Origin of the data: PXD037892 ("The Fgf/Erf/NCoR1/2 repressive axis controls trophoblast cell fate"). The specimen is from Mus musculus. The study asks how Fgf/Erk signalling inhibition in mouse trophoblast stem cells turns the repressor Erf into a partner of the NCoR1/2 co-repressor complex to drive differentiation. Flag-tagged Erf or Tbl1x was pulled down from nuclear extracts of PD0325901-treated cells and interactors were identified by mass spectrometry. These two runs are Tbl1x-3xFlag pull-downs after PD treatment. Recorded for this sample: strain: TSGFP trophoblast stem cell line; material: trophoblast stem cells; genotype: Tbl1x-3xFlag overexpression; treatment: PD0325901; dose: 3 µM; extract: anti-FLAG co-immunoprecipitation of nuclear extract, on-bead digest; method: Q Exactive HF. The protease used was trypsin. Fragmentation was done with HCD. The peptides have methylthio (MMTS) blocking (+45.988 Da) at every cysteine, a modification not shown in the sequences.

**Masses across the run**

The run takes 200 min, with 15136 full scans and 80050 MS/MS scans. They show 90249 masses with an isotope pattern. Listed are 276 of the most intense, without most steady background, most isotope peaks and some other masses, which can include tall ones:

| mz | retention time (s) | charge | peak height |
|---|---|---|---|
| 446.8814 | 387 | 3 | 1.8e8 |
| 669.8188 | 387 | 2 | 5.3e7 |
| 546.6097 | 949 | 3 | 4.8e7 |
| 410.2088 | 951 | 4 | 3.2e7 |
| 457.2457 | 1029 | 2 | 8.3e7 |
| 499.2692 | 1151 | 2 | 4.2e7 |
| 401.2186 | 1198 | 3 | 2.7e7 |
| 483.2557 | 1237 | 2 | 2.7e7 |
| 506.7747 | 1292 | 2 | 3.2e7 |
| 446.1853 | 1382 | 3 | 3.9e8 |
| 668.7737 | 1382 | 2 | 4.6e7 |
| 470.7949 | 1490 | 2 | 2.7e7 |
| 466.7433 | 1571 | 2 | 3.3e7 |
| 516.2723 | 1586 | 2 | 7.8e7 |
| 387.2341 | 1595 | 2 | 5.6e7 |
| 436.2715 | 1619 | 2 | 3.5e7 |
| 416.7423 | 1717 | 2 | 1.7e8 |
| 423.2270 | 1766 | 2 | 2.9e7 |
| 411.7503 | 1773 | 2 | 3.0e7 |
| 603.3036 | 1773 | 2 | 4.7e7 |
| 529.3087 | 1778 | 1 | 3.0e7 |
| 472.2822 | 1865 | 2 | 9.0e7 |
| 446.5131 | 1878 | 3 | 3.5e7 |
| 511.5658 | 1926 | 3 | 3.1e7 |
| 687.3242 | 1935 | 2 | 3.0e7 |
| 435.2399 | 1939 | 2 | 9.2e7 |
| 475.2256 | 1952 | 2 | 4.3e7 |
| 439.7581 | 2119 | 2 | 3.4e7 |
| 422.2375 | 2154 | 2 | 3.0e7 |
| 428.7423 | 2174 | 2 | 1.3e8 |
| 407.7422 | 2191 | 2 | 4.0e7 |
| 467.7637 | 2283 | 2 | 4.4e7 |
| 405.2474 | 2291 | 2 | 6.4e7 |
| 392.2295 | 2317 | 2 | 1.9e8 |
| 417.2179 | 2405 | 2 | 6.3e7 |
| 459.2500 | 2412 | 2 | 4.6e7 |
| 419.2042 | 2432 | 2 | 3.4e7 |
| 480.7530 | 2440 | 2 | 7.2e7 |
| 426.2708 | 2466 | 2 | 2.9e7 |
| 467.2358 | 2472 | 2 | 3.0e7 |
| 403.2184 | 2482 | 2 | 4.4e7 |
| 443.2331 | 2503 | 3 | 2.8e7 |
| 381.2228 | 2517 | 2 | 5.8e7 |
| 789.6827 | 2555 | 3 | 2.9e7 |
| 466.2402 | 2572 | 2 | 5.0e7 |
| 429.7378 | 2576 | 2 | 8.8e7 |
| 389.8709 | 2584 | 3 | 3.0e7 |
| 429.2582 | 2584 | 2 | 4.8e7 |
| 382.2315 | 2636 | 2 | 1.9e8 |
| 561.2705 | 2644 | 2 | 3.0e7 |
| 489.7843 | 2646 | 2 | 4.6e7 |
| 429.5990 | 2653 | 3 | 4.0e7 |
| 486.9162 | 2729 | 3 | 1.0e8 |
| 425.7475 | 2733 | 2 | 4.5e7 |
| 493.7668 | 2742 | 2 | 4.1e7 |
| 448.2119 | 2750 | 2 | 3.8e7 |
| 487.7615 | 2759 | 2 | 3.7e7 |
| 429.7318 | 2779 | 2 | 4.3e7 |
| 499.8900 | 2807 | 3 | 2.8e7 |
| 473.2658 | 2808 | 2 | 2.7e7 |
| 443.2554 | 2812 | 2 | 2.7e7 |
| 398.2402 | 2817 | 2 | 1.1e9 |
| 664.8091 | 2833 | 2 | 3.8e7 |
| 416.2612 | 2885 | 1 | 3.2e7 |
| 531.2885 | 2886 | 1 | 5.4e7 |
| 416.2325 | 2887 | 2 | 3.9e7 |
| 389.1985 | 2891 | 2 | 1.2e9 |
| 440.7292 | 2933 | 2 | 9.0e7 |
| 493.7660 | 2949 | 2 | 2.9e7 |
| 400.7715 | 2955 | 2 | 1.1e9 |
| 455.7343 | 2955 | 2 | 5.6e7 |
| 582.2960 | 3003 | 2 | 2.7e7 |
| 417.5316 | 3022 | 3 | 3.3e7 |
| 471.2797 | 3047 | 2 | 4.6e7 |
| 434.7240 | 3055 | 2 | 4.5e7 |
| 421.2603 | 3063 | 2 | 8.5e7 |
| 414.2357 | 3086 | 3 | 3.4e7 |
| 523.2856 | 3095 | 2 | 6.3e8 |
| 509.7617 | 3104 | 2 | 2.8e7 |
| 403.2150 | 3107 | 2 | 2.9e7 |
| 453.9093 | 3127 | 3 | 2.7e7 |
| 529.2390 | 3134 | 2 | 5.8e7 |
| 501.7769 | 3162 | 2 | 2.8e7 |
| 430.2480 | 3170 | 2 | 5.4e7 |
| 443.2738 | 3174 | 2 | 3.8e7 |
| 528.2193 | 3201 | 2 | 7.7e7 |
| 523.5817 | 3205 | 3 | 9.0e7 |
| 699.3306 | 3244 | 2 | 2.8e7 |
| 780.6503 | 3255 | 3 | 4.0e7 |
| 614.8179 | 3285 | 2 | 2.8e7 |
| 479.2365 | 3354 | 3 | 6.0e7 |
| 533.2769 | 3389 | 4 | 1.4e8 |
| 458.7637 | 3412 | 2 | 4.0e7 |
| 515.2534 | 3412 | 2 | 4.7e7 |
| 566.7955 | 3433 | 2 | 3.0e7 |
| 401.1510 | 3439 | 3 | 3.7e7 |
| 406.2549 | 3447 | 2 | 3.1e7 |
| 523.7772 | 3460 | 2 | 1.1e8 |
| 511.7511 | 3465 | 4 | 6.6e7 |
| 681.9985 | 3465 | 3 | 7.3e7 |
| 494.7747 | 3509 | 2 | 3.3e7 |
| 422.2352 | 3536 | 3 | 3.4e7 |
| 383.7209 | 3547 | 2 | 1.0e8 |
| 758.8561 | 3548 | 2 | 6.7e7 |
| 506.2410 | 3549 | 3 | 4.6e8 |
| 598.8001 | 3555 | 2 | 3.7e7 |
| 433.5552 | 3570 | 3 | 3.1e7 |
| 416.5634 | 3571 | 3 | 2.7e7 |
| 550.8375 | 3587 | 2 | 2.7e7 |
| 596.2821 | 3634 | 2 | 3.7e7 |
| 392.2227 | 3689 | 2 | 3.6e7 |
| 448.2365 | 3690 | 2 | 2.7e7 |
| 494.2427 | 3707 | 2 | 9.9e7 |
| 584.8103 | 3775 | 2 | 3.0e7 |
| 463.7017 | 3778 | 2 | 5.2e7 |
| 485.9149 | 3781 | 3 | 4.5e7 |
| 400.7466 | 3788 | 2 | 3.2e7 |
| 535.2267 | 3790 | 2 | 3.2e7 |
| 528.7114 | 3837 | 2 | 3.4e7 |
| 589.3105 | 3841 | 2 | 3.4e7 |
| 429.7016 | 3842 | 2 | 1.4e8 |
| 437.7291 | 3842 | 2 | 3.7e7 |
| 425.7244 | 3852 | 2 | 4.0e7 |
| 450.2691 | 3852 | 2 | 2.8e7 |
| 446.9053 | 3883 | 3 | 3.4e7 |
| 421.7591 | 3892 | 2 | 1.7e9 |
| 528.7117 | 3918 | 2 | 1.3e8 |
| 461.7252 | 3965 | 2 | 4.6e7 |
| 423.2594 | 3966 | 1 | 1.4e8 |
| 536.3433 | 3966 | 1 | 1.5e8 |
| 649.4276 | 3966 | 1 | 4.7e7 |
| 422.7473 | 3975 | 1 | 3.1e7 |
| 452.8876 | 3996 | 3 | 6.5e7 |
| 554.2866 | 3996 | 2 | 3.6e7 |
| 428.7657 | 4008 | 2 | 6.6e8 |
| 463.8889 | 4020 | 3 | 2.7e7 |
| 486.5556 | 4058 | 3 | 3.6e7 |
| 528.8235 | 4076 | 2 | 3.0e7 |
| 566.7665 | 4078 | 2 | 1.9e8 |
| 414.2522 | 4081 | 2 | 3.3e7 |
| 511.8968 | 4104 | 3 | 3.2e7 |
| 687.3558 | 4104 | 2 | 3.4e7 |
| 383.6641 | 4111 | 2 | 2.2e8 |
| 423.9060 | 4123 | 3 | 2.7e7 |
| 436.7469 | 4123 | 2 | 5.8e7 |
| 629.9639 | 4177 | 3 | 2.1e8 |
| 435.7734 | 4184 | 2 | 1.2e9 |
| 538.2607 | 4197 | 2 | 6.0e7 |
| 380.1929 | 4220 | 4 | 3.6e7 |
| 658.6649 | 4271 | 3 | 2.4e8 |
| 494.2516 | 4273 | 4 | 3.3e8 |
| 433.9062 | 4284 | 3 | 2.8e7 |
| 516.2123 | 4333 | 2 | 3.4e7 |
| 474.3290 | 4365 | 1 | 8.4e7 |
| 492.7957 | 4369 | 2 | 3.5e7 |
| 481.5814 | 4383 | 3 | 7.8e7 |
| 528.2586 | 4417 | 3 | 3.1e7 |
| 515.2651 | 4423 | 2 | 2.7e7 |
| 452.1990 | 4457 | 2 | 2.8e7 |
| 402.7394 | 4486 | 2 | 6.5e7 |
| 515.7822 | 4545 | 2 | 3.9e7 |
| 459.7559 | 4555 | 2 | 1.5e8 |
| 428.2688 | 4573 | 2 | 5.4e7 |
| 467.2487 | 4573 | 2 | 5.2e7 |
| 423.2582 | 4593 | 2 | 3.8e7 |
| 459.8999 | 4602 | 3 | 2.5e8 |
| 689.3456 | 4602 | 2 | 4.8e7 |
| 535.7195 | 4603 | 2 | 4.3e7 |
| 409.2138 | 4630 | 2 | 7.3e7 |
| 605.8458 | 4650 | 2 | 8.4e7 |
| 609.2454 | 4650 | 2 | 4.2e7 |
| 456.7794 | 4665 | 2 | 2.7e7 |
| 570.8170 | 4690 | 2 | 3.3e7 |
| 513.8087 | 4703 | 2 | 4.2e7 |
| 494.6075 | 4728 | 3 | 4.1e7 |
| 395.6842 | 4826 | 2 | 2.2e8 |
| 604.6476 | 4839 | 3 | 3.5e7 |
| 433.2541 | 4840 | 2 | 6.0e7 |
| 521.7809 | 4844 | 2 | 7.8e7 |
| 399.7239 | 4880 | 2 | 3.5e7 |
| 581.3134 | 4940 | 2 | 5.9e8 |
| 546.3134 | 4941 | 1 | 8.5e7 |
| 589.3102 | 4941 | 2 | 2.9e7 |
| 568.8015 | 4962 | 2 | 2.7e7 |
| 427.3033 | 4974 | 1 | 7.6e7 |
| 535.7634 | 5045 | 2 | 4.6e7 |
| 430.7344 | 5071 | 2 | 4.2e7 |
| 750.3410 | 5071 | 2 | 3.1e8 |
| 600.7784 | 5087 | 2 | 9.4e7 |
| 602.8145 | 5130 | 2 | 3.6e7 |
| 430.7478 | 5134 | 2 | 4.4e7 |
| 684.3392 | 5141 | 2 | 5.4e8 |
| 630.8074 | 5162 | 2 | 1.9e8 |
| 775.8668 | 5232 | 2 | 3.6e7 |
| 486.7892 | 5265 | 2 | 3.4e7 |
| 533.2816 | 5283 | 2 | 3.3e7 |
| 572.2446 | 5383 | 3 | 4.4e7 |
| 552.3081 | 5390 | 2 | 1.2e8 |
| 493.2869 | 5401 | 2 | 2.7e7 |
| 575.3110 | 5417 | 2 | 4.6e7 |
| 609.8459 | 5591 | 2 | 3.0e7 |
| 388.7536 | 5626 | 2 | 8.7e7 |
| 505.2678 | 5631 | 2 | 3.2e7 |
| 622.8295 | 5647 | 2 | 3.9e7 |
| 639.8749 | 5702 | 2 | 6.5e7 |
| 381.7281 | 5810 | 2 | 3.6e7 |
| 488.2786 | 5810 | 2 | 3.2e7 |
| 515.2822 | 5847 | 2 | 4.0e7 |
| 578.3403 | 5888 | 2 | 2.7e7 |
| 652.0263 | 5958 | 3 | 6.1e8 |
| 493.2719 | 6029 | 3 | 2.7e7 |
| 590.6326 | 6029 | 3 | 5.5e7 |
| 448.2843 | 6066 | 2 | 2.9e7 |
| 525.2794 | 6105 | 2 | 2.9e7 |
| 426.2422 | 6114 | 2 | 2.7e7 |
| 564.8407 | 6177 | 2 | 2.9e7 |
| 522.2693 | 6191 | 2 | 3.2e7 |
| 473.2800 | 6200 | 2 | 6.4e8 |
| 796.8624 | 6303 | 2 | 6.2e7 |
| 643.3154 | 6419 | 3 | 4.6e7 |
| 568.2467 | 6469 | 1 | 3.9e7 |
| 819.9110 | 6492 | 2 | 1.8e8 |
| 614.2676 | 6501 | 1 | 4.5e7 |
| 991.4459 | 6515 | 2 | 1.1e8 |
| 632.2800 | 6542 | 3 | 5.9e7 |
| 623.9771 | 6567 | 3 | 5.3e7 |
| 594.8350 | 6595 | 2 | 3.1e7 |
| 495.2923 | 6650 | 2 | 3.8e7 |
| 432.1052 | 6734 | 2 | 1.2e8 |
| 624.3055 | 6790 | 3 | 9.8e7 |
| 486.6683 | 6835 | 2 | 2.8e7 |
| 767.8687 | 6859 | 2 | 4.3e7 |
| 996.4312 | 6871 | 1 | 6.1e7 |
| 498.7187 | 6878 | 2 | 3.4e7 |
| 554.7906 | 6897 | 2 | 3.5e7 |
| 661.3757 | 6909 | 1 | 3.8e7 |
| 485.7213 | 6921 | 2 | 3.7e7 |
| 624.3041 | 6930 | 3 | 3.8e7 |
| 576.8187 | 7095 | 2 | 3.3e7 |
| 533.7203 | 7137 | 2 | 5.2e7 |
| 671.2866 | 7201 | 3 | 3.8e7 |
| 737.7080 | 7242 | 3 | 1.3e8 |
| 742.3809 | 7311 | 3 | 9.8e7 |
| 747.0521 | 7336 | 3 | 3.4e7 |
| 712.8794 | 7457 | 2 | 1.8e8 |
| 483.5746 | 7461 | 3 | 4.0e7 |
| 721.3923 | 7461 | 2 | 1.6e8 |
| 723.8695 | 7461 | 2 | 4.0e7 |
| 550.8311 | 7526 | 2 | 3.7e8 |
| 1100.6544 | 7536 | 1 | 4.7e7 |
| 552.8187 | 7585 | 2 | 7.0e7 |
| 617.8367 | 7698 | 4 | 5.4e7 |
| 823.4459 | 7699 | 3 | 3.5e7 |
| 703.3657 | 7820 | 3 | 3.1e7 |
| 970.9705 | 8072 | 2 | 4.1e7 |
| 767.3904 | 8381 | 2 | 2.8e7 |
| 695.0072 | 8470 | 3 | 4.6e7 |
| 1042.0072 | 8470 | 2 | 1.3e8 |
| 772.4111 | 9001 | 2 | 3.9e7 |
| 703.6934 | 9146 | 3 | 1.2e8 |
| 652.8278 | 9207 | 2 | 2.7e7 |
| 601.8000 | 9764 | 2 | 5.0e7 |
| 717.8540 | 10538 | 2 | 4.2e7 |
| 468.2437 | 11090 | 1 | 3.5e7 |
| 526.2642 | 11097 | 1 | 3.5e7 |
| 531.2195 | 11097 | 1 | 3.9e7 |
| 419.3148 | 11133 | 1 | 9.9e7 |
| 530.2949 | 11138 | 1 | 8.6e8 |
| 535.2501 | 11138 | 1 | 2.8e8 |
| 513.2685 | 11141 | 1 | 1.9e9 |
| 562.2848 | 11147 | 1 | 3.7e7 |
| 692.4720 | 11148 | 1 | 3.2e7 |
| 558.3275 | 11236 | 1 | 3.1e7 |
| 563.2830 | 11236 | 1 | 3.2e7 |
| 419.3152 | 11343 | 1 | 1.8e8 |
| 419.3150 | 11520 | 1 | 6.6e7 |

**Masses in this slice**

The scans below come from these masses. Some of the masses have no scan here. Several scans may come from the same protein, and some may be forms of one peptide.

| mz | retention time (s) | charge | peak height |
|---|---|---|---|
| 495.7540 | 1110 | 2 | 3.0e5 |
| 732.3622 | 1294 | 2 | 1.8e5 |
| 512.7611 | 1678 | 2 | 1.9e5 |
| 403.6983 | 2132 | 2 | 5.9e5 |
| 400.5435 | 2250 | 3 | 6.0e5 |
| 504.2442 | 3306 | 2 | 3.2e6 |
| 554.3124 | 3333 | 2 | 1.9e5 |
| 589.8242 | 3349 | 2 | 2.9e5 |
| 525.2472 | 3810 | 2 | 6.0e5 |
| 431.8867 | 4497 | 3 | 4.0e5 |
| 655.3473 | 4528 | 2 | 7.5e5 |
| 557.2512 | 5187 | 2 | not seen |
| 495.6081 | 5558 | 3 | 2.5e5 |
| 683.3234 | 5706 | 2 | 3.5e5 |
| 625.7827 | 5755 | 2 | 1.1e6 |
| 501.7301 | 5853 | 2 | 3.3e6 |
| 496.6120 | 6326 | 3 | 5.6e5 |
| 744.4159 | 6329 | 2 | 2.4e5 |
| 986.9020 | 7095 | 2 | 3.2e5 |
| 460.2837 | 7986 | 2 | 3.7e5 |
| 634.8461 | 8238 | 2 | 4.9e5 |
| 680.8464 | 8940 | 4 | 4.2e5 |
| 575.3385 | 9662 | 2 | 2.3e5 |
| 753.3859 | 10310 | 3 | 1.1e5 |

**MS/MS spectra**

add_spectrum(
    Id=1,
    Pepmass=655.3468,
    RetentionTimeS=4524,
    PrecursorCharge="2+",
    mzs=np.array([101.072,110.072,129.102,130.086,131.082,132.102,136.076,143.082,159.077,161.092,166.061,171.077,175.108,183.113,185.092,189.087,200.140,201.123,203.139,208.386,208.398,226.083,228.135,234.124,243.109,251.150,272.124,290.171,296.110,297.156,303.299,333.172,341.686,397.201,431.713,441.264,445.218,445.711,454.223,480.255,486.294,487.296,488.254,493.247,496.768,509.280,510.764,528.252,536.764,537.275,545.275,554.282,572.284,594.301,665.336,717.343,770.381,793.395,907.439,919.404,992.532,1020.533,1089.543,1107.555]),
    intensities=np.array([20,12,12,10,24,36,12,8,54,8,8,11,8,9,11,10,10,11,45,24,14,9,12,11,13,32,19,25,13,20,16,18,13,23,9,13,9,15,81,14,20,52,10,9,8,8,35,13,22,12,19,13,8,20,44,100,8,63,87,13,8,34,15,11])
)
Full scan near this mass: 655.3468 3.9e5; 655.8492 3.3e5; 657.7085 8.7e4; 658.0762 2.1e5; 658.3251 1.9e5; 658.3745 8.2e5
Assigned peaks: 132.102 = y1, 203.139 = y2, 290.171 = y3, 251.150 = b2, 480.255 = b5, 537.275 = b6, 594.301 = b7, 665.336 = b8, 333.172 = b8++, 793.395 = b9, 397.201 = b9++, 907.439 = b10, 454.223 = b10++, 510.764 = b11++, 1107.555 = b12, 554.282 = b12++, 445.218 = b10-H2O++, 445.711 = b10-NH3++, 1089.543 = b12-H2O, 545.275 = b12-H2O++, 509.280 = a6, 131.082 = internal-GT-CO, 159.077 = internal-GT, 183.113 = internal-LS-H2O, 200.140 = internal-NL-CO, 201.123 = internal-LS, 228.135 = internal-NL, 243.109 = internal-QN, 101.072 = imm Q, 110.072 = imm H
First choice: LHGTAGGAQNLSAL (near certain, 99%)

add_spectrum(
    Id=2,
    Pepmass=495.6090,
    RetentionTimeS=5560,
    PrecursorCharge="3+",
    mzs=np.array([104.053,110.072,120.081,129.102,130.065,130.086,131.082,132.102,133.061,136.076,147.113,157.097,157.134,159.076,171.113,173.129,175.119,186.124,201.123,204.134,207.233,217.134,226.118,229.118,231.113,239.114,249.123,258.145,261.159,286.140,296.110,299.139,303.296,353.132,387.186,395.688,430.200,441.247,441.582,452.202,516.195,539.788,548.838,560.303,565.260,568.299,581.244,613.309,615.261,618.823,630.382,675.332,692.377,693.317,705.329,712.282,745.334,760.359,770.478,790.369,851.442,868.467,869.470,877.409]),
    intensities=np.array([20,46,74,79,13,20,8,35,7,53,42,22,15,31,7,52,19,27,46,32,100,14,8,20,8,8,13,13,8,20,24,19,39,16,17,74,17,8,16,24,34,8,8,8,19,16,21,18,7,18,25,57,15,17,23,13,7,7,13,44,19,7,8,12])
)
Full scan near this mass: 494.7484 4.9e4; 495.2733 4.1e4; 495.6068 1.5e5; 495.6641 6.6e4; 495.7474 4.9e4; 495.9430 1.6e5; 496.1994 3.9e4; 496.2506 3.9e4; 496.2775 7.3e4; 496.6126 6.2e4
Assigned peaks: 132.102 = y1, 692.377 = y13++, 159.076 = b2, 258.145 = b3, 387.186 = b4, 869.470 = b9, 568.299 = b11-H2O++, 618.823 = b12-H2O++, 131.082 = a2, 110.072 = imm H, 120.081 = imm F
First choice: TGVEVGKPTHFTVL (likely, 65%)

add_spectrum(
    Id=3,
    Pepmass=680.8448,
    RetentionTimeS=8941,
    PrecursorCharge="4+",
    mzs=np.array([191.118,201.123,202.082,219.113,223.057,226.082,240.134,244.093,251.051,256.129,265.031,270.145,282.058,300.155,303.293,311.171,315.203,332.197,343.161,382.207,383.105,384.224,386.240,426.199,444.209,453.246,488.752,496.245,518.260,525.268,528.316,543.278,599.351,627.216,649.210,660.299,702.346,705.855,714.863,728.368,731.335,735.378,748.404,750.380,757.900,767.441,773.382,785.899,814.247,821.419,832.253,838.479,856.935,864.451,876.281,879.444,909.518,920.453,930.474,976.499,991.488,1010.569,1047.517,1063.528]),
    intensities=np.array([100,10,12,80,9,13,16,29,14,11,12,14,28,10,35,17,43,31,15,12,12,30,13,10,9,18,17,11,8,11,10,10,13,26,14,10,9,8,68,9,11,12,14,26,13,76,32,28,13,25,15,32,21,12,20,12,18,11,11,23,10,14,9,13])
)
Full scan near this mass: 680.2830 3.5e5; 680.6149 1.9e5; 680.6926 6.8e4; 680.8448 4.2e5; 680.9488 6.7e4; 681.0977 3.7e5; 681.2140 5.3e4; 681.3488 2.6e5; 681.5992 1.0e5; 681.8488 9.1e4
Assigned peaks: no ion series assigned
First choice: unassigned

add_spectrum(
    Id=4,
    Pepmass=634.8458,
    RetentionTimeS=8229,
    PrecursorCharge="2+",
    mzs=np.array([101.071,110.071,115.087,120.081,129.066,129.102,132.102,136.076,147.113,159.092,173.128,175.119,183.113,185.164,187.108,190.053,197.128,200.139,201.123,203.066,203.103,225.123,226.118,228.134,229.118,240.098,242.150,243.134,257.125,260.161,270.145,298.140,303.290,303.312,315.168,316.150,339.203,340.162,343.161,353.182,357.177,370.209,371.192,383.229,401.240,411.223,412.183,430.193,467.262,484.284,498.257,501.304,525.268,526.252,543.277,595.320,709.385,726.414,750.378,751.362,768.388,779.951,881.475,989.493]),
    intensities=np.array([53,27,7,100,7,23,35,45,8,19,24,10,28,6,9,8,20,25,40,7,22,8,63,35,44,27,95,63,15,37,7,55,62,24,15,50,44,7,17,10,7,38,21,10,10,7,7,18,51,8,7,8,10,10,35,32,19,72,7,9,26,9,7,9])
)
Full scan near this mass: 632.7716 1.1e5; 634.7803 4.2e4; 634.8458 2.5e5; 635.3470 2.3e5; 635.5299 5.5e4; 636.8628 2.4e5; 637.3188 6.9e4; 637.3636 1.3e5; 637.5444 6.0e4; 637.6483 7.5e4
Assigned peaks: 132.102 = y1, 260.161 = y2, 501.304 = y4, 726.414 = y6, 229.118 = b2, 316.150 = b3, 543.277 = b5, 768.388 = b7, 881.475 = b8, 242.150 = y2-H2O, 243.134 = y2-NH3, 370.209 = y3-H2O, 371.192 = y3-NH3, 709.385 = y6-NH3, 298.140 = b3-H2O, 411.223 = b4-H2O, 525.268 = b5-H2O, 526.252 = b5-NH3, 750.378 = b7-H2O, 751.362 = b7-NH3, 201.123 = a2, 315.168 = internal-SLN, 339.203 = internal-PQL, 340.162 = internal-NPQ, 430.193 = internal-DSLN, 467.262 = internal-PQLQ, 595.320 = internal-PQLQQ, 101.071 = imm Q
First choice: LDSLNPQLQQL (near certain, 99%)

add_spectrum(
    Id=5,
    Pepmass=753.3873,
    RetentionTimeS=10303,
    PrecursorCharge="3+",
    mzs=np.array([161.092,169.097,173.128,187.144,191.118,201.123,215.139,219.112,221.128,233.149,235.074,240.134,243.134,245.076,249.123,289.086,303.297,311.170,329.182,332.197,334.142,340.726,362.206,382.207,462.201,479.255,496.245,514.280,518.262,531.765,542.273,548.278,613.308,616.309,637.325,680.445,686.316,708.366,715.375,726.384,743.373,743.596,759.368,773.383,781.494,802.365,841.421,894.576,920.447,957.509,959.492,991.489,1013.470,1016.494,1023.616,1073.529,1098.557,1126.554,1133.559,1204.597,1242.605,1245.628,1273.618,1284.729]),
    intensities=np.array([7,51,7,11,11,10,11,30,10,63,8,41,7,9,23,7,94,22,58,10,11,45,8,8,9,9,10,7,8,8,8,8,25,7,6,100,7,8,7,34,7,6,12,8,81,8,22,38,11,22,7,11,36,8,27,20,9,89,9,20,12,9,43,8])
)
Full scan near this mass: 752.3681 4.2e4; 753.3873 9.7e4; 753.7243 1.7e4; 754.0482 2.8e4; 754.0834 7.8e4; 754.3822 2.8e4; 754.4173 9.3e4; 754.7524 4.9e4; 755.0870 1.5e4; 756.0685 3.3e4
Assigned peaks: 161.092 = y2, 329.182 = y4, 957.509 = y12, 219.112 = b2, 332.197 = b3, 518.262 = b5, 773.383 = b8, 920.447 = b9, 991.489 = b10, 1133.559 = b12, 1204.597 = b13, 311.170 = y4-H2O, 726.384 = y9-H2O, 191.118 = a2
First choice: AFLADPSAFAAAAPAAAATTAAPAAA (very likely, 90%)

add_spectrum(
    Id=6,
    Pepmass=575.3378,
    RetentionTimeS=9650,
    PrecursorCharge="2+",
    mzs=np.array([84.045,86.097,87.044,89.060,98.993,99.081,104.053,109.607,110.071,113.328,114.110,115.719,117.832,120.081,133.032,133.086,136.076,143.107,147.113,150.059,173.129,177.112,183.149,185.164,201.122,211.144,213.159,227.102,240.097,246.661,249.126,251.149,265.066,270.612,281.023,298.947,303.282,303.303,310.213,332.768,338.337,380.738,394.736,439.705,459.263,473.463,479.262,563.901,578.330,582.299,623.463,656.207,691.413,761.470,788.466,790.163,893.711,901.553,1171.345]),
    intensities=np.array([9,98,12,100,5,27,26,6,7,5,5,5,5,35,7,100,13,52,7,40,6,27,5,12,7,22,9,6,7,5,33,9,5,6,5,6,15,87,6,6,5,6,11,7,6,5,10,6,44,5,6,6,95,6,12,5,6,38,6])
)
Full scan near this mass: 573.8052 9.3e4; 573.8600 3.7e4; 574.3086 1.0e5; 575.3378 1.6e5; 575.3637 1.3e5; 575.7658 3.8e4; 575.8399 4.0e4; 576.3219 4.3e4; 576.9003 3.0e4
Assigned peaks: 150.059 = y1, 249.126 = y2, 459.263 = y4, 251.149 = b2, 479.262 = b4, 578.330 = b5, 691.413 = b6, 788.466 = b7, 394.736 = b7++, 901.553 = b8, 310.213 = internal-VLP, 86.097 = imm L/I, 104.053 = imm M, 110.071 = imm H
First choice: LHDLVLPLVM (near certain, 99%)

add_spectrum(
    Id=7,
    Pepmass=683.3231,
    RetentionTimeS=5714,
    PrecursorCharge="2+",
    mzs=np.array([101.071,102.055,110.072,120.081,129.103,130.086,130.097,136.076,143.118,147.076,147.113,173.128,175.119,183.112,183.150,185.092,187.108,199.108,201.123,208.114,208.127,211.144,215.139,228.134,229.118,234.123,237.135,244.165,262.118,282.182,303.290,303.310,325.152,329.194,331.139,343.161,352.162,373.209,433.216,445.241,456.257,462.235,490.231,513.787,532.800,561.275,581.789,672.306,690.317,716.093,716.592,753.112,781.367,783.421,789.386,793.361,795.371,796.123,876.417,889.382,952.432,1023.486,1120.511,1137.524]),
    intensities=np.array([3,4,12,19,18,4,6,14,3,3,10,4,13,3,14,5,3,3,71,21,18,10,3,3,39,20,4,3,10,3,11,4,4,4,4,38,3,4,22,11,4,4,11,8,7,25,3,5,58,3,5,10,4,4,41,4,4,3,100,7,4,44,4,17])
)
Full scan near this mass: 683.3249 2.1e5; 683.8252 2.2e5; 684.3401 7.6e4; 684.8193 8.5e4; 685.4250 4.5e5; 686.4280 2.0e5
Assigned peaks: 175.119 = y1, 433.216 = y4, 561.275 = y5, 690.317 = y6, 789.386 = y7, 876.417 = y8, 1023.486 = y9, 1137.524 = y10, 229.118 = b2, 343.161 = b3, 490.231 = b4, 672.306 = y6-H2O, 1120.511 = y10-NH3, 325.152 = b3-H2O, 201.123 = a2, 462.235 = a4, 187.108 = internal-SV, 228.134 = internal-LN, 234.123 = internal-NF-CO, 262.118 = internal-NF, 101.071 = imm Q, 102.055 = imm E, 120.081 = imm F
First choice: DLNFSVEQGNSR (near certain, 99%)

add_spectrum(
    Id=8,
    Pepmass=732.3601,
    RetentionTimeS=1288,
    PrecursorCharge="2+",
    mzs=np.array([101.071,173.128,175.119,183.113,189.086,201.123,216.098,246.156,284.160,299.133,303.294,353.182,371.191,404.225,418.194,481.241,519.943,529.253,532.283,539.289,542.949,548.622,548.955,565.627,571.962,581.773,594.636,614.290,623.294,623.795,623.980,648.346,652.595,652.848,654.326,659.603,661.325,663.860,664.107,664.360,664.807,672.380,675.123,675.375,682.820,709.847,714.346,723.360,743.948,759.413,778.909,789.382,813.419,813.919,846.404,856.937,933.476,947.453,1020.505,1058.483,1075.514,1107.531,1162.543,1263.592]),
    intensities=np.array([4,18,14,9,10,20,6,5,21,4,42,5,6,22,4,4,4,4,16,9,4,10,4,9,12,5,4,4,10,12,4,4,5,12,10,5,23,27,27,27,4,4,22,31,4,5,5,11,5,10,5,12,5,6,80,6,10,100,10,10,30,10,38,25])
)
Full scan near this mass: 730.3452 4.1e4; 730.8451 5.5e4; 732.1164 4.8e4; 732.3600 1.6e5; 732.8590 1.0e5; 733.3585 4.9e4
Assigned peaks: 175.119 = y1, 246.156 = y2, 404.225 = y4, 532.283 = y5, 661.325 = y6, 789.382 = y7, 846.404 = y8, 947.453 = y9, 1075.514 = y10, 1162.543 = y11, 581.773 = y11++, 1263.592 = y12, 682.820 = y13++, 201.123 = b2, 1058.483 = y10-NH3, 529.253 = y10-H2O++, 623.294 = y12-H2O++, 183.113 = b2-H2O, 284.160 = b3-H2O, 371.191 = b4-H2O, 173.128 = a2, 189.086 = internal-TS, 216.098 = internal-SQ, 418.194 = internal-TTSQ, 101.071 = imm Q, 623.795 = y12-H2O++ isotope
First choice: VTTSQTGQEQGTAR (near certain, 99%)

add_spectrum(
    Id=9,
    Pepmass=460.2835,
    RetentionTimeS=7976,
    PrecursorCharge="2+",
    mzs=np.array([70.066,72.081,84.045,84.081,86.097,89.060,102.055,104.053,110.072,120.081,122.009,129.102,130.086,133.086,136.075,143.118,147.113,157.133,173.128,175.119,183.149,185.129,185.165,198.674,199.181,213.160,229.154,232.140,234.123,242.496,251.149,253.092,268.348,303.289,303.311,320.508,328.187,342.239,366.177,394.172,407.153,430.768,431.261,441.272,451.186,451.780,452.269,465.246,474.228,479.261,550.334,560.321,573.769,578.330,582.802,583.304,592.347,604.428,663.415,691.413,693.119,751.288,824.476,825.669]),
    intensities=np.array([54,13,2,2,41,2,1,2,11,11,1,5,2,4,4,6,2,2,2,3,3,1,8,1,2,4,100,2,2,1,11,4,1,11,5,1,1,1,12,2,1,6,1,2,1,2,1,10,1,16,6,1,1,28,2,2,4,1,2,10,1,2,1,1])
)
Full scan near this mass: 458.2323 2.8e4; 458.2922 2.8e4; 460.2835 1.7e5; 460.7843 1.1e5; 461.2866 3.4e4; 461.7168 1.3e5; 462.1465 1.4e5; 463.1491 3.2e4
Against scan 6, this peptide measures about 230.11 Da lighter. Recurring here: that scan's b2, b4, b5 and b6. Moved by the same mass: scan 6's y4 to 229.154 (y2 here).
Assigned peaks: 229.154 = y2, 342.239 = y3, 251.149 = b2, 366.177 = b3, 479.261 = b4, 578.330 = b5, 691.413 = b6, 560.321 = b5-H2O, 550.334 = a5, 663.415 = a6, 185.165 = internal-LV-CO, 213.160 = internal-LV, 253.092 = internal-HD, 328.187 = internal-DLV, 441.272 = internal-DLVL, 465.246 = internal-HDLV, 70.066 = imm P, 72.081 = imm V, 86.097 = imm L/I, 110.072 = imm H
First choice: LHDLVLPL (very likely, 95%)

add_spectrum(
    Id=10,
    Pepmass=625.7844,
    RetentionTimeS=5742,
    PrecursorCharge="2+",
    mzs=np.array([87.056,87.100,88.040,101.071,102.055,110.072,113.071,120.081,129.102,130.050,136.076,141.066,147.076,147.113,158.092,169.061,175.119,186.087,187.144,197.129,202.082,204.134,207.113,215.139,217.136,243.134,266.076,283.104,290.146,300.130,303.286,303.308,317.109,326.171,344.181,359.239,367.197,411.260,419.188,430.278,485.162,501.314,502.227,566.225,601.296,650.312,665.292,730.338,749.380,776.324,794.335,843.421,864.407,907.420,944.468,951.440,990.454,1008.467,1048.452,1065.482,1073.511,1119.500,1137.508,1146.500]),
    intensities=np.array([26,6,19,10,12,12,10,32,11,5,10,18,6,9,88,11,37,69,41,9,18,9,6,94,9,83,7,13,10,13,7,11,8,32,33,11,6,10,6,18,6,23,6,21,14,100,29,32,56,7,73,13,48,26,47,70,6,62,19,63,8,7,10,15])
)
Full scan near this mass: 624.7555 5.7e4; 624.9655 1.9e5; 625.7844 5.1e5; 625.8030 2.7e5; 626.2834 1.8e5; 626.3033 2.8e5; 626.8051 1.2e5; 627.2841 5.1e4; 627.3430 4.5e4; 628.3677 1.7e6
Assigned peaks: 175.119 = y1, 359.239 = y3, 430.278 = y4, 501.314 = y5, 650.312 = y6, 749.380 = y7, 864.407 = y8, 951.440 = y9, 1065.482 = y10, 186.087 = b2, 300.130 = b3, 1048.452 = y10-NH3, 1119.500 = y11-NH3, 169.061 = b2-NH3, 283.104 = b3-NH3, 485.162 = b5-NH3, 87.056 = a1, 158.092 = a2, 202.082 = internal-NS, 317.109 = internal-NSD, 88.040 = imm D
First choice: NANSDVCAAALR (near certain, 99%)

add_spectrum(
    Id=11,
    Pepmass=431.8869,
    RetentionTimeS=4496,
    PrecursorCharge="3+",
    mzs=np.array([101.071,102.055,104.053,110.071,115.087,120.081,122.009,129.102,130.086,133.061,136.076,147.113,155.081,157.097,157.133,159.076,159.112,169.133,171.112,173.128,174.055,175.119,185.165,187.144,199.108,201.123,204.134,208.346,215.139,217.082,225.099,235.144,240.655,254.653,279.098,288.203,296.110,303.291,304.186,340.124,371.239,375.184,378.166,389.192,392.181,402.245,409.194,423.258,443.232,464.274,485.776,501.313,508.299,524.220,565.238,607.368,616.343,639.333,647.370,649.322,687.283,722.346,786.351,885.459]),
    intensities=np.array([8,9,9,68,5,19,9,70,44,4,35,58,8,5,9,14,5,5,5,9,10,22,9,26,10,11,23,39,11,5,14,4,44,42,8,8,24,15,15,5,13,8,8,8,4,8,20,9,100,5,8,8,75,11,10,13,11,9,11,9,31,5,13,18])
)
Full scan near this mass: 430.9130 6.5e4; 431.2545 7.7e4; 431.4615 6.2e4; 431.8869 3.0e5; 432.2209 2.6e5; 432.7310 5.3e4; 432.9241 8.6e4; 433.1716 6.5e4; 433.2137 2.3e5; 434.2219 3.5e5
Assigned peaks: 147.113 = y1, 296.110 = y2, 409.194 = y3, 524.220 = y4, 687.283 = y5, 786.351 = y6, 371.239 = b3, 508.299 = b4, 254.653 = b4++, 607.368 = b5, 304.186 = b5++, 885.459 = b7, 443.232 = b7++, 129.102 = y1-H2O, 130.086 = y1-NH3, 187.144 = internal-LT-CO, 215.139 = internal-LT, 279.098 = internal-YD, 378.166 = internal-VYD, 392.181 = internal-YDL, 110.071 = imm H, 136.076 = imm Y
First choice: RLTHVYDLCK (near certain, 99%)

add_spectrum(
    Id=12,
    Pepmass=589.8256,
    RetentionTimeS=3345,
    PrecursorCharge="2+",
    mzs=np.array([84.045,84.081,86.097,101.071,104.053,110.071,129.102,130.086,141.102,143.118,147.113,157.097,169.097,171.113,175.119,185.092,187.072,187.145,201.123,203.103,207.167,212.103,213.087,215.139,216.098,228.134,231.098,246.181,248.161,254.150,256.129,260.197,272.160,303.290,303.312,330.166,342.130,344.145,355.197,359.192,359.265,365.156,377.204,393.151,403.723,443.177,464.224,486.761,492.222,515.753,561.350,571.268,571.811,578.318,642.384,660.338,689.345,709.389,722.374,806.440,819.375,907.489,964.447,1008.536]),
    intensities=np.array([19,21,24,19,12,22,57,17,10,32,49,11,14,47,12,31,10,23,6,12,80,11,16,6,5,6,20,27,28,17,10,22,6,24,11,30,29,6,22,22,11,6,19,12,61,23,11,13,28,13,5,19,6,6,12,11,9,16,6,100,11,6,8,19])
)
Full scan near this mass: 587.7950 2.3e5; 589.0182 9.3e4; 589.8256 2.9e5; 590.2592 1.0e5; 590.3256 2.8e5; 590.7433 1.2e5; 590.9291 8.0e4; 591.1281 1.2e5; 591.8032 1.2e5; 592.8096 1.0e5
Assigned peaks: 147.113 = y1, 246.181 = y2, 709.389 = y7, 355.197 = y7++, 806.440 = y8, 403.723 = y8++, 907.489 = y9, 1008.536 = y10, 171.113 = b2, 272.160 = b3, 129.102 = y1-H2O, 130.086 = y1-NH3, 254.150 = b3-H2O, 143.118 = a2, 256.129 = internal-TPG, 84.081 = imm K-NH3
First choice: VATTPGAATYVK (near certain, 99%)

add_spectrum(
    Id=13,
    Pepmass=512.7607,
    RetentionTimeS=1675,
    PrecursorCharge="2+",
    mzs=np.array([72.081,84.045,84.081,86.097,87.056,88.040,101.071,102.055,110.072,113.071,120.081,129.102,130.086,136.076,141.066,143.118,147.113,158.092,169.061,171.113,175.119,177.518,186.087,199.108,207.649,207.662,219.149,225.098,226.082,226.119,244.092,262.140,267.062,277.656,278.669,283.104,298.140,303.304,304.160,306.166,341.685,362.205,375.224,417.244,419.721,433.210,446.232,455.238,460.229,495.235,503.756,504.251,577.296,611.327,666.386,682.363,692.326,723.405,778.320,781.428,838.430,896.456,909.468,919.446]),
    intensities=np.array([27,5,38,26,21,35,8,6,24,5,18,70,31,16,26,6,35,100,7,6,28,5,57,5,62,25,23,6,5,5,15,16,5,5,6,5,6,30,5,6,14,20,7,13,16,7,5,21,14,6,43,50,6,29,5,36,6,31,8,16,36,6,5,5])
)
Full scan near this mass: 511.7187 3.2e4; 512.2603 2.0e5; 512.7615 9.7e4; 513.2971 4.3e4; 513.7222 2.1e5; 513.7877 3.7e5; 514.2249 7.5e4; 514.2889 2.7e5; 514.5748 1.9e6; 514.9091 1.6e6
Assigned peaks: 175.119 = y1, 304.160 = y2, 417.244 = y3, 277.656 = y4++, 611.327 = y5, 306.166 = y5++, 682.363 = y6, 341.685 = y6++, 781.428 = y7, 896.456 = y8, 244.092 = b2, 158.092 = y1-NH3, 226.082 = b2-H2O, 101.071 = a1, 503.756 = precursor-H2O++, 504.251 = precursor-NH3++, 72.081 = imm V, 84.045 = imm E-H2O, 86.097 = imm L/I, 88.040 = imm D, 102.055 = imm E, 110.072 = imm H
First choice: QDVAGHIER (near certain, 99%)
Looks chimeric with: NADGYKLDK, 2+, precursor 512.26. Ions: 147.113 = y1, 186.087 = b2, 262.140 = y2, 375.224 = y3, 723.405 = y6, 838.430 = y7, 909.468 = y8

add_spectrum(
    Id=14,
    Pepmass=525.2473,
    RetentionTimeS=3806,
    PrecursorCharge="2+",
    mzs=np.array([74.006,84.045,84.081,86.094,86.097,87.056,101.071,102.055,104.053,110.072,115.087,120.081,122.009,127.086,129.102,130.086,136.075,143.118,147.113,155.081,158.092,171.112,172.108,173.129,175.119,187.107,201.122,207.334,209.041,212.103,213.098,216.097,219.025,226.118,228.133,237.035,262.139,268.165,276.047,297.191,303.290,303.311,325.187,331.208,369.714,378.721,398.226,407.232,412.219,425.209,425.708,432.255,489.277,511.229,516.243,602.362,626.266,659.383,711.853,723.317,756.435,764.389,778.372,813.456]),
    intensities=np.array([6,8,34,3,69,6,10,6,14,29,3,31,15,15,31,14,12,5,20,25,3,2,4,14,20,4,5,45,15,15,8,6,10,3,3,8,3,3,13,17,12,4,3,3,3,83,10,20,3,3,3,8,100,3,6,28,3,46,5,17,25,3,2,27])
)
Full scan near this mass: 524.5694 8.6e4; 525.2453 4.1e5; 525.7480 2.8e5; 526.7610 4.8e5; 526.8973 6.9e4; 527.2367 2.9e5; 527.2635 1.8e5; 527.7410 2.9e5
Assigned peaks: 175.119 = y1, 331.208 = y3, 432.255 = y4, 489.277 = y5, 602.362 = y6, 659.383 = y7, 756.435 = y8, 378.721 = y8++, 813.456 = y9, 407.232 = y9++, 237.035 = b2, 158.092 = y1-NH3, 369.714 = y8-H2O++, 398.226 = y9-H2O++, 219.025 = b2-H2O, 276.047 = b3-H2O, 122.009 = a1, 209.041 = a2, 516.243 = precursor-H2O++, 127.086 = internal-GP-CO, 143.118 = internal-GL-CO, 155.081 = internal-GP, 171.112 = internal-GL, 212.103 = internal-GPG, 216.097 = internal-GTG, 228.133 = internal-GLG, 268.165 = internal-PGL, 325.187 = internal-GPGL, 86.097 = imm L/I
First choice: CSGPGLGTGVR (near certain, 99%)

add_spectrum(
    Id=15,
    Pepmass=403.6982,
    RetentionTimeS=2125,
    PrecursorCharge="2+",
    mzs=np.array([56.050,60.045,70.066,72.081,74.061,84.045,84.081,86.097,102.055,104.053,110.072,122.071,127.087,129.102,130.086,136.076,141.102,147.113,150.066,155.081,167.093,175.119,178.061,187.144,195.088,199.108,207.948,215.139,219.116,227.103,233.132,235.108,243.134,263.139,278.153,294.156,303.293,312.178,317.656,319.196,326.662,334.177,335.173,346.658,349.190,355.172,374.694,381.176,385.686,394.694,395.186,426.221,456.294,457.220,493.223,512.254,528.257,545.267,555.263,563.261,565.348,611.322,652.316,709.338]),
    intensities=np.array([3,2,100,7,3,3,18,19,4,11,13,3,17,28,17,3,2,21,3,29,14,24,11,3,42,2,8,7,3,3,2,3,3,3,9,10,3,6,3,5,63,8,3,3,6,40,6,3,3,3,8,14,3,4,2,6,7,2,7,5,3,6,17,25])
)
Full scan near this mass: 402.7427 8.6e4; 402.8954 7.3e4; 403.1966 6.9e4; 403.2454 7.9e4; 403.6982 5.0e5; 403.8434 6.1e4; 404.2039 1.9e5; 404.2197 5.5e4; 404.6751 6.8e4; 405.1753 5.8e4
Assigned peaks: 175.119 = y1, 312.178 = y2, 426.221 = y3, 555.263 = y4, 652.316 = y5, 326.662 = y5++, 709.338 = y6, 355.172 = y6++, 155.081 = b2, 381.176 = b4, 317.656 = y5-H2O++, 346.658 = y6-NH3++, 127.087 = a2, 394.694 = precursor-H2O++, 395.186 = precursor-NH3++, 199.108 = internal-PE-CO, 227.103 = internal-PE, 70.066 = imm P, 84.045 = imm E-H2O, 102.055 = imm E, 110.072 = imm H
First choice: PGPENHR (near certain, 99%)

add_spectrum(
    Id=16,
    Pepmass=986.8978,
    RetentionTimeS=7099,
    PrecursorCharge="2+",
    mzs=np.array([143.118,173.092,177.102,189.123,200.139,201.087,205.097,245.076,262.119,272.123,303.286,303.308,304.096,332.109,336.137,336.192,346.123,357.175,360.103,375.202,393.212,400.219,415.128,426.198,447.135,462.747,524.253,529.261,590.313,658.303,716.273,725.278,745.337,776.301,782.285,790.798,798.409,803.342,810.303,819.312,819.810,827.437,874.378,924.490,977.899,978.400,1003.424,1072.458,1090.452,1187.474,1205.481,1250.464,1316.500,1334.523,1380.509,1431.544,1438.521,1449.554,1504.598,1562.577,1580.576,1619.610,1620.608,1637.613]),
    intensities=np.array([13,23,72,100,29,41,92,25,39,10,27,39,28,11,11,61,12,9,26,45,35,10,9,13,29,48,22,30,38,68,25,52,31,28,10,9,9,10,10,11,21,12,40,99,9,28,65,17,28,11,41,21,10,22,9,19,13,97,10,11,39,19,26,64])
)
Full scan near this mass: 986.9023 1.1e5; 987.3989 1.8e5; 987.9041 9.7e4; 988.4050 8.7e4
Assigned peaks: 189.123 = y2, 336.192 = y3, 393.212 = y4, 524.253 = y5, 201.087 = b2, 272.123 = b3, 400.219 = b4, 529.261 = b5, 658.303 = b6, 745.337 = b7, 874.378 = b8, 1003.424 = b9, 1090.452 = b10, 1205.481 = b11, 1334.523 = b12, 1449.554 = b13, 725.278 = b13++, 790.798 = b14++, 1637.613 = b15, 819.312 = b15++, 375.202 = y4-H2O, 1187.474 = b11-H2O, 1431.544 = b13-H2O, 716.273 = b13-H2O++, 1562.577 = b14-H2O, 782.285 = b14-NH3++, 1619.610 = b15-H2O, 810.303 = b15-H2O++, 173.092 = a2, 977.899 = precursor-H2O++, 177.102 = internal-GF-CO, 200.139 = internal-AK, 205.097 = internal-GF, 245.076 = internal-DE, 262.119 = internal-GFG, 304.096 = internal-DMG, 332.109 = internal-ESD, 336.137 = internal-MGF, 346.123 = internal-EES, 360.103 = internal-DED, 447.135 = internal-SDED, 819.810 = b15++ isotope, 1620.608 = b15-H2O isotope
First choice: AEAKEESEESDEDMGFGL (near certain, 99%)

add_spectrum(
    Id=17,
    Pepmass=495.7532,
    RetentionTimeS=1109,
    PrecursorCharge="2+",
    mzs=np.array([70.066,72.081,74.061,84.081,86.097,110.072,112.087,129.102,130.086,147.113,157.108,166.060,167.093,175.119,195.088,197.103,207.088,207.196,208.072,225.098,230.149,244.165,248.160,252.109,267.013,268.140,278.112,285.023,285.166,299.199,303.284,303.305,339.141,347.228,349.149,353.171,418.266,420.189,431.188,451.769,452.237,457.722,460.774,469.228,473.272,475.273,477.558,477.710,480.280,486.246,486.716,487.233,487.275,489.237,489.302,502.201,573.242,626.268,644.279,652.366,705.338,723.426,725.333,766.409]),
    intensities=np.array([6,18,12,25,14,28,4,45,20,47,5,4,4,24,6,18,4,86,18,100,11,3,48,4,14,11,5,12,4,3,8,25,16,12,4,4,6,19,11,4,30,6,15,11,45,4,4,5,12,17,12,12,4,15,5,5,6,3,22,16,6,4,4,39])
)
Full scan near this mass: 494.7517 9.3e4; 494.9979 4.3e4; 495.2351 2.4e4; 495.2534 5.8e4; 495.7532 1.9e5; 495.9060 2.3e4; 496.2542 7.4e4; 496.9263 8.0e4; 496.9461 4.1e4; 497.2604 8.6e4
Assigned peaks: 147.113 = y1, 248.160 = y2, 347.228 = y3, 418.266 = y4, 489.302 = y5, 652.366 = y6, 766.409 = y7, 452.237 = y8++, 225.098 = b2, 339.141 = b3, 502.201 = b4, 573.242 = b5, 644.279 = b6, 129.102 = y1-H2O, 130.086 = y1-NH3, 230.149 = y2-H2O, 207.088 = b2-H2O, 626.268 = b6-H2O, 725.333 = b7-H2O, 197.103 = a2, 252.109 = internal-HN, 278.112 = internal-NY, 349.149 = internal-NYA, 420.189 = internal-NYAA, 72.081 = imm V, 74.061 = imm T, 84.081 = imm K-NH3, 110.072 = imm H
First choice: SHNYAAVTK (near certain, 99%)

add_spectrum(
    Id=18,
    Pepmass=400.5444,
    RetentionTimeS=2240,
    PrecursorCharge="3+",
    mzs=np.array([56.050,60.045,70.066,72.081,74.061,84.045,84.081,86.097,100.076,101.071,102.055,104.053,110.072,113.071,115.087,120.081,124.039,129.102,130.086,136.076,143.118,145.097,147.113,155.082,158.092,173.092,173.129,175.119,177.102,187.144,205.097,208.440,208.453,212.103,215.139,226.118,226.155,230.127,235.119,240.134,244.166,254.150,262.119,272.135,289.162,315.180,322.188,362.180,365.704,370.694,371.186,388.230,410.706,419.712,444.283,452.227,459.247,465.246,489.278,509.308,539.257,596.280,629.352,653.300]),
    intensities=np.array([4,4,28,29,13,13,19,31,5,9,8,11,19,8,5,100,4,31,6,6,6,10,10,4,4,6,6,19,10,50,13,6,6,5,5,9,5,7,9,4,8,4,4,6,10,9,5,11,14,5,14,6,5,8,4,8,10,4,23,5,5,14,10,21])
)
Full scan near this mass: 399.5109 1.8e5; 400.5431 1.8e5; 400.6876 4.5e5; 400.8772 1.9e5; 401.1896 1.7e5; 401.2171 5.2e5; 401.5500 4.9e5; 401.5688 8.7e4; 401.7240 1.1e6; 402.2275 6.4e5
Assigned peaks: 147.113 = y1, 74.061 = y1++, 371.186 = y7++, 419.712 = y8++, 215.139 = b2, 129.102 = y1-H2O, 130.086 = y1-NH3, 362.180 = y7-H2O++, 410.706 = y8-H2O++, 187.144 = a2, 70.066 = imm P, 84.081 = imm K-NH3, 86.097 = imm L/I, 110.072 = imm H, 120.081 = imm F
First choice: TIFPHTAGNNK (very likely, 90%)

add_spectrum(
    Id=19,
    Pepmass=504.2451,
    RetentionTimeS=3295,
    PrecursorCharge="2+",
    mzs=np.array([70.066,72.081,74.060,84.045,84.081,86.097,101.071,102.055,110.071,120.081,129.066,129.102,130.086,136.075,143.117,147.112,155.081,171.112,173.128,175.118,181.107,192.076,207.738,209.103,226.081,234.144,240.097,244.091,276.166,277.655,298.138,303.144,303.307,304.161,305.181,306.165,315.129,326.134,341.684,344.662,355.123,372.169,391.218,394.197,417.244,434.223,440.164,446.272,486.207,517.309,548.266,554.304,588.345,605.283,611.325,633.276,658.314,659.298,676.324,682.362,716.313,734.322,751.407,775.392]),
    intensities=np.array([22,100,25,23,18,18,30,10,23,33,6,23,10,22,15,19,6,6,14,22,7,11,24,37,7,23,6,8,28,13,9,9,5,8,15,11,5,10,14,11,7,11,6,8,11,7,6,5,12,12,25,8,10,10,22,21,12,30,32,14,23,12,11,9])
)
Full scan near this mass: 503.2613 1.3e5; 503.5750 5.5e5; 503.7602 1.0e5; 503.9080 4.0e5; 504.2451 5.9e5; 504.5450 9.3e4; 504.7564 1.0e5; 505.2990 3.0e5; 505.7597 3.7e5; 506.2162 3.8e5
Relative to scan 13, this peptide measures about 17.03 Da lighter. Shared peaks include that scan's y1, y2, y3, y4++, y5, y5++, y6 and y6++.
Assigned peaks: 175.118 = y1, 304.161 = y2, 417.244 = y3, 554.304 = y4, 277.655 = y4++, 611.325 = y5, 306.165 = y5++, 682.362 = y6, 341.684 = y6++, 391.218 = y7++, 326.134 = b3, 84.045 = a1, 298.138 = a3, 72.081 = imm V, 86.097 = imm L/I, 101.071 = imm Q, 102.055 = imm E, 110.071 = imm H
First choice: [Gln->pyro-Glu]-QDVAGHIER (very likely, 90%)
Looks chimeric with: AHYGGFTVQNEASK, 3+, precursor 503.58. Ions: 147.112 = y1, 209.103 = b2, 234.144 = y2, 305.181 = y3, 372.169 = b3, 434.223 = y4, 486.207 = b5, 548.266 = y5, 633.276 = b6, 676.324 = y6, 734.322 = b7, 775.392 = y7

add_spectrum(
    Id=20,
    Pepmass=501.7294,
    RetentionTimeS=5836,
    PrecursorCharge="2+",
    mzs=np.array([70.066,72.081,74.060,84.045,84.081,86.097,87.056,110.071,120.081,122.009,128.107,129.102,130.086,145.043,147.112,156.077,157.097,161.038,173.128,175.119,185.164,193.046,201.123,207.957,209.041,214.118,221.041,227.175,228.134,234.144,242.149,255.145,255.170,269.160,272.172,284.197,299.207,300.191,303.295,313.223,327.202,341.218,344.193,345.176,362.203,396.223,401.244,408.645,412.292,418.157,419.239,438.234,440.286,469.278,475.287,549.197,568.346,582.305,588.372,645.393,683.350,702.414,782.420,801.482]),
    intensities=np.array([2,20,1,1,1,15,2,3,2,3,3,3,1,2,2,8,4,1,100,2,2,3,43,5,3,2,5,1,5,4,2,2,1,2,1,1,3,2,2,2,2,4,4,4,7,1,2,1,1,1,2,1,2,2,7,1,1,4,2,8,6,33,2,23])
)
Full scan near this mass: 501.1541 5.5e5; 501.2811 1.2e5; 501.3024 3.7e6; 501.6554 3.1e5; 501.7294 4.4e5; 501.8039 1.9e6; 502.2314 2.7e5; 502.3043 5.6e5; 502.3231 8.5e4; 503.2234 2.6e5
Assigned peaks: 175.119 = y1, 272.172 = y2, 419.239 = y3, 582.305 = y4, 683.350 = y5, 782.420 = y6, 221.041 = b2, 255.145 = y2-NH3, 193.046 = a2, 70.066 = imm P, 72.081 = imm V, 74.060 = imm T, 120.081 = imm F
First choice: ACVTYFPR (very likely, 90%)
Looks chimeric with: SIVGGLLQSK, 2+, precursor 501.30. Ions: 147.112 = y1, 201.123 = b2, 234.144 = y2, 300.191 = b3, 362.203 = y3, 475.287 = y4, 588.372 = y5, 645.393 = y6, 702.414 = y7, 801.482 = y8

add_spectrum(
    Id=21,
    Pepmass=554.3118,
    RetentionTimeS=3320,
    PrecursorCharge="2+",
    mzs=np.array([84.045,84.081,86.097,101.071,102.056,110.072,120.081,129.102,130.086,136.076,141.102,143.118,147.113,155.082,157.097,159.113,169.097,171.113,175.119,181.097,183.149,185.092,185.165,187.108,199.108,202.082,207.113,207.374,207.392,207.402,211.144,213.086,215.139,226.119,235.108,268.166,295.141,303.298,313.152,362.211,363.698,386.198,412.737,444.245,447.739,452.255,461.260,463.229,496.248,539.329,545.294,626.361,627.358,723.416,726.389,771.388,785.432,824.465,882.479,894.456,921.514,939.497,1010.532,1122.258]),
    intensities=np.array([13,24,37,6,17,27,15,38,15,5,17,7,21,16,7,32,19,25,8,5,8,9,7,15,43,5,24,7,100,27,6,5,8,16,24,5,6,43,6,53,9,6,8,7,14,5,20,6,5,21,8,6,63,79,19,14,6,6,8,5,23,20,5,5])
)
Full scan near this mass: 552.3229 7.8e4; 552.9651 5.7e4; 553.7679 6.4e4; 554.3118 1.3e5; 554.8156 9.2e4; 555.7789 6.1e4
Assigned peaks: 175.119 = y1, 539.329 = y5, 626.361 = y6, 723.416 = y7, 362.211 = y7++, 824.465 = y8, 412.737 = y8++, 921.514 = y9, 461.260 = y9++, 187.108 = b2, 452.255 = y9-H2O++, 169.097 = b2-H2O, 159.113 = a2, 268.166 = internal-APV
First choice: SVPTPSPAPVR (near certain, 99%)

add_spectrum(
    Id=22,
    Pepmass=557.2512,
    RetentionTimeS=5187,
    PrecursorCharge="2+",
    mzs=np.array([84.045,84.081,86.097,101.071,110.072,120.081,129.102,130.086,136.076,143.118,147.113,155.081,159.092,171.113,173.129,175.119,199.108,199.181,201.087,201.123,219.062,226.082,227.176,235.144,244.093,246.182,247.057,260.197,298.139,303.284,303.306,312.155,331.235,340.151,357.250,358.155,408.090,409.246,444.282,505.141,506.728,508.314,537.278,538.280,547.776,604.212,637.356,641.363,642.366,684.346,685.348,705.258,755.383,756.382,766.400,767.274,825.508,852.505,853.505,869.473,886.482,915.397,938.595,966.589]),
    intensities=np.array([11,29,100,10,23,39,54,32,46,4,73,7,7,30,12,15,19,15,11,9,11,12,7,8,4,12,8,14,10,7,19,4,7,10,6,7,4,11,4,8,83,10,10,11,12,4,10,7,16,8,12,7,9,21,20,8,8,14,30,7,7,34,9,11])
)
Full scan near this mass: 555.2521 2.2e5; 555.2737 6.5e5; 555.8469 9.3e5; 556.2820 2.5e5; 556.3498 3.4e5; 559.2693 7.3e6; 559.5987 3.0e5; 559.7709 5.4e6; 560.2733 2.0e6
Assigned peaks: 147.113 = y1, 246.182 = y2, 409.246 = y3, 508.314 = y4, 637.356 = y5, 766.400 = y6, 915.397 = y7, 506.728 = y8++, 199.108 = b2, 705.258 = b6, 129.102 = y1-H2O, 130.086 = y1-NH3, 171.113 = a2, 408.090 = internal-CEE, 505.141 = internal-PCEE, 604.212 = internal-PCEEV, 767.274 = internal-PCEEVY, 84.045 = imm E-H2O, 84.081 = imm K-NH3, 136.076 = imm Y
First choice: TPCEEVYVK (near certain, 99%)

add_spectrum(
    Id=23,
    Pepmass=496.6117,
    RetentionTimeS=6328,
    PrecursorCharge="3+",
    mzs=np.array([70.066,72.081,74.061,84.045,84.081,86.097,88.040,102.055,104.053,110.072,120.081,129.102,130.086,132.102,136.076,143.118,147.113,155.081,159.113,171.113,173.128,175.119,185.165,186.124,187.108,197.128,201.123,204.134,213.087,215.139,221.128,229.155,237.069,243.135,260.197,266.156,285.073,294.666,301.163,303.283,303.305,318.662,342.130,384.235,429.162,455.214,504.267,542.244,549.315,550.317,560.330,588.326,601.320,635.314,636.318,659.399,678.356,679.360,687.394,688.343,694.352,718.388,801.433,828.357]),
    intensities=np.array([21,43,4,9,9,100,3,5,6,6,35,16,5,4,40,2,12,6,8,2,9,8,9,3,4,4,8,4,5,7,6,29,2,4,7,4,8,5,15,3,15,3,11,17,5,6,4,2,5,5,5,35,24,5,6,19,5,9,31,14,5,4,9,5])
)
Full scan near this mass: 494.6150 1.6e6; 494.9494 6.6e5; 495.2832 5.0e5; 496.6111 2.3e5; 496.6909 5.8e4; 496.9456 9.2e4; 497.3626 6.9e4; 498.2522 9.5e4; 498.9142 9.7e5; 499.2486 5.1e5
Assigned peaks: 147.113 = y1, 74.061 = y1++, 260.197 = y2, 504.267 = y4, 601.320 = y5, 301.163 = y5++, 801.433 = y7, 384.235 = b3, 266.156 = b4++, 588.326 = b5, 294.666 = b5++, 687.394 = b6, 129.102 = y1-H2O, 130.086 = y1-NH3, 120.081 = b2-NH3++, 560.330 = a5, 659.399 = a6, 173.128 = internal-LS-CO, 201.123 = internal-LS, 213.087 = internal-PD, 215.139 = internal-EL-CO, 243.135 = internal-EL, 342.130 = internal-PDE, 429.162 = internal-SPDE, 455.214 = internal-PDEL, 70.066 = imm P, 72.081 = imm V, 84.045 = imm E-H2O, 84.081 = imm K-NH3, 86.097 = imm L/I, 88.040 = imm D, 102.055 = imm E
First choice: RVQFGVLSPDELK (near certain, 99%)

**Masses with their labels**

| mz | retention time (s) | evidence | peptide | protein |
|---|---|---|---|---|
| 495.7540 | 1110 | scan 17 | SHNYAAVTK | Emsy |
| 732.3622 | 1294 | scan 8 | VTTSQTGQEQGTAR | Znf106 |
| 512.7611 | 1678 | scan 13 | QDVAGHIER | Znf106 |
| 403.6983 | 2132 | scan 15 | PGPENHR | Pelp1 |
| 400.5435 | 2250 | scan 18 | TIFPHTAGNNK | Baiap2l1 |
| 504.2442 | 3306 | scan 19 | [Gln->pyro-Glu]-QDVAGHIER | Znf106 |
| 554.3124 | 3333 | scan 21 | SVPTPSPAPVR | Baiap2l1 |
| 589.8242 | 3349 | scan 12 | VATTPGAATYVK | Emsy |
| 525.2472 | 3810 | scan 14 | CSGPGLGTGVR | Flnc |
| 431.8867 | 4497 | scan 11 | RLTHVYDLCK | Polr2a |
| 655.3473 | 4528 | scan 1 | LHGTAGGAQNLSAL | Pelp1 |
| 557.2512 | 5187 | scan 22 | TPCEEVYVK | Flnc |
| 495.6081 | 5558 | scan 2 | TGVEVGKPTHFTVL (uncertain) | Flnc, if the peptide is right |
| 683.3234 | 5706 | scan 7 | DLNFSVEQGNSR | Znf106 |
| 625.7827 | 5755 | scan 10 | NANSDVCAAALR | Pelp1 |
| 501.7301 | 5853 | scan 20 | ACVTYFPR | Pelp1 |
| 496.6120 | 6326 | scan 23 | RVQFGVLSPDELK | Polr2a |
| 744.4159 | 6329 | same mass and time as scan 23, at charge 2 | RVQFGVLSPDELK | Polr2a |
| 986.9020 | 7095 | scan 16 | AEAKEESEESDEDMGFGL | Rplp0 |
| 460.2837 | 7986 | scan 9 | LHDLVLPL | Pelp1 |
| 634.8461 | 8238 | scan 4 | LDSLNPQLQQL | Pelp1 |
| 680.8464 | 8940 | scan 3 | unknown | - |
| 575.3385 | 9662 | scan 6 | LHDLVLPLVM | Pelp1 |
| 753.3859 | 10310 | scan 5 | AFLADPSAFAAAAPAAAATTAAPAAA | Rplp0 |

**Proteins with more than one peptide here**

- Scans 1, 4, 6, 9, 10, 15 and 20: 7 peptides of Proline-, glutamic acid- and leucine-rich protein 1 (Pelp1, Q9DBD5). These scans cover residues 75-88, 201-208, 225-235, 517-528, 549-558 and 731-737 of its 1123 residues.
- Scans 5 and 16: 2 peptides of Large ribosomal subunit protein uL10 (Rplp0, P14869). These scans cover residues 267-292 and 298-315 of its 317 residues.
- Scans 7, 8, 13 and 19: 3 peptides of Zinc finger protein 106 (Znf106, O88466). These scans cover residues 1275-1286, 1407-1420 and 1870-1878 of its 1888 residues.
- Scans 11 and 23: 2 peptides of DNA-directed RNA polymerase II subunit RPB1 (Polr2a, P08775). These scans cover residues 20-32 and 140-149 of its 1970 residues.
- Scans 12 and 17: 2 peptides of BRCA2-interacting transcriptional repressor EMSY (Emsy, Q8BMB0). These scans cover residues 261-269 and 486-497 of its 1264 residues.
- Scans 14 and 22: 2 peptides of Filamin-C (Flnc, Q8VHX6). These scans cover residues 1449-1459 and 2678-2686 of its 2726 residues. Scan 2 may belong here too.
- Scans 18 and 21: 2 peptides of BAR/IMD domain-containing adapter protein 2-like 1 (Baiap2l1, Q9DBJ3). These scans cover residues 347-357 and 408-418 of its 514 residues.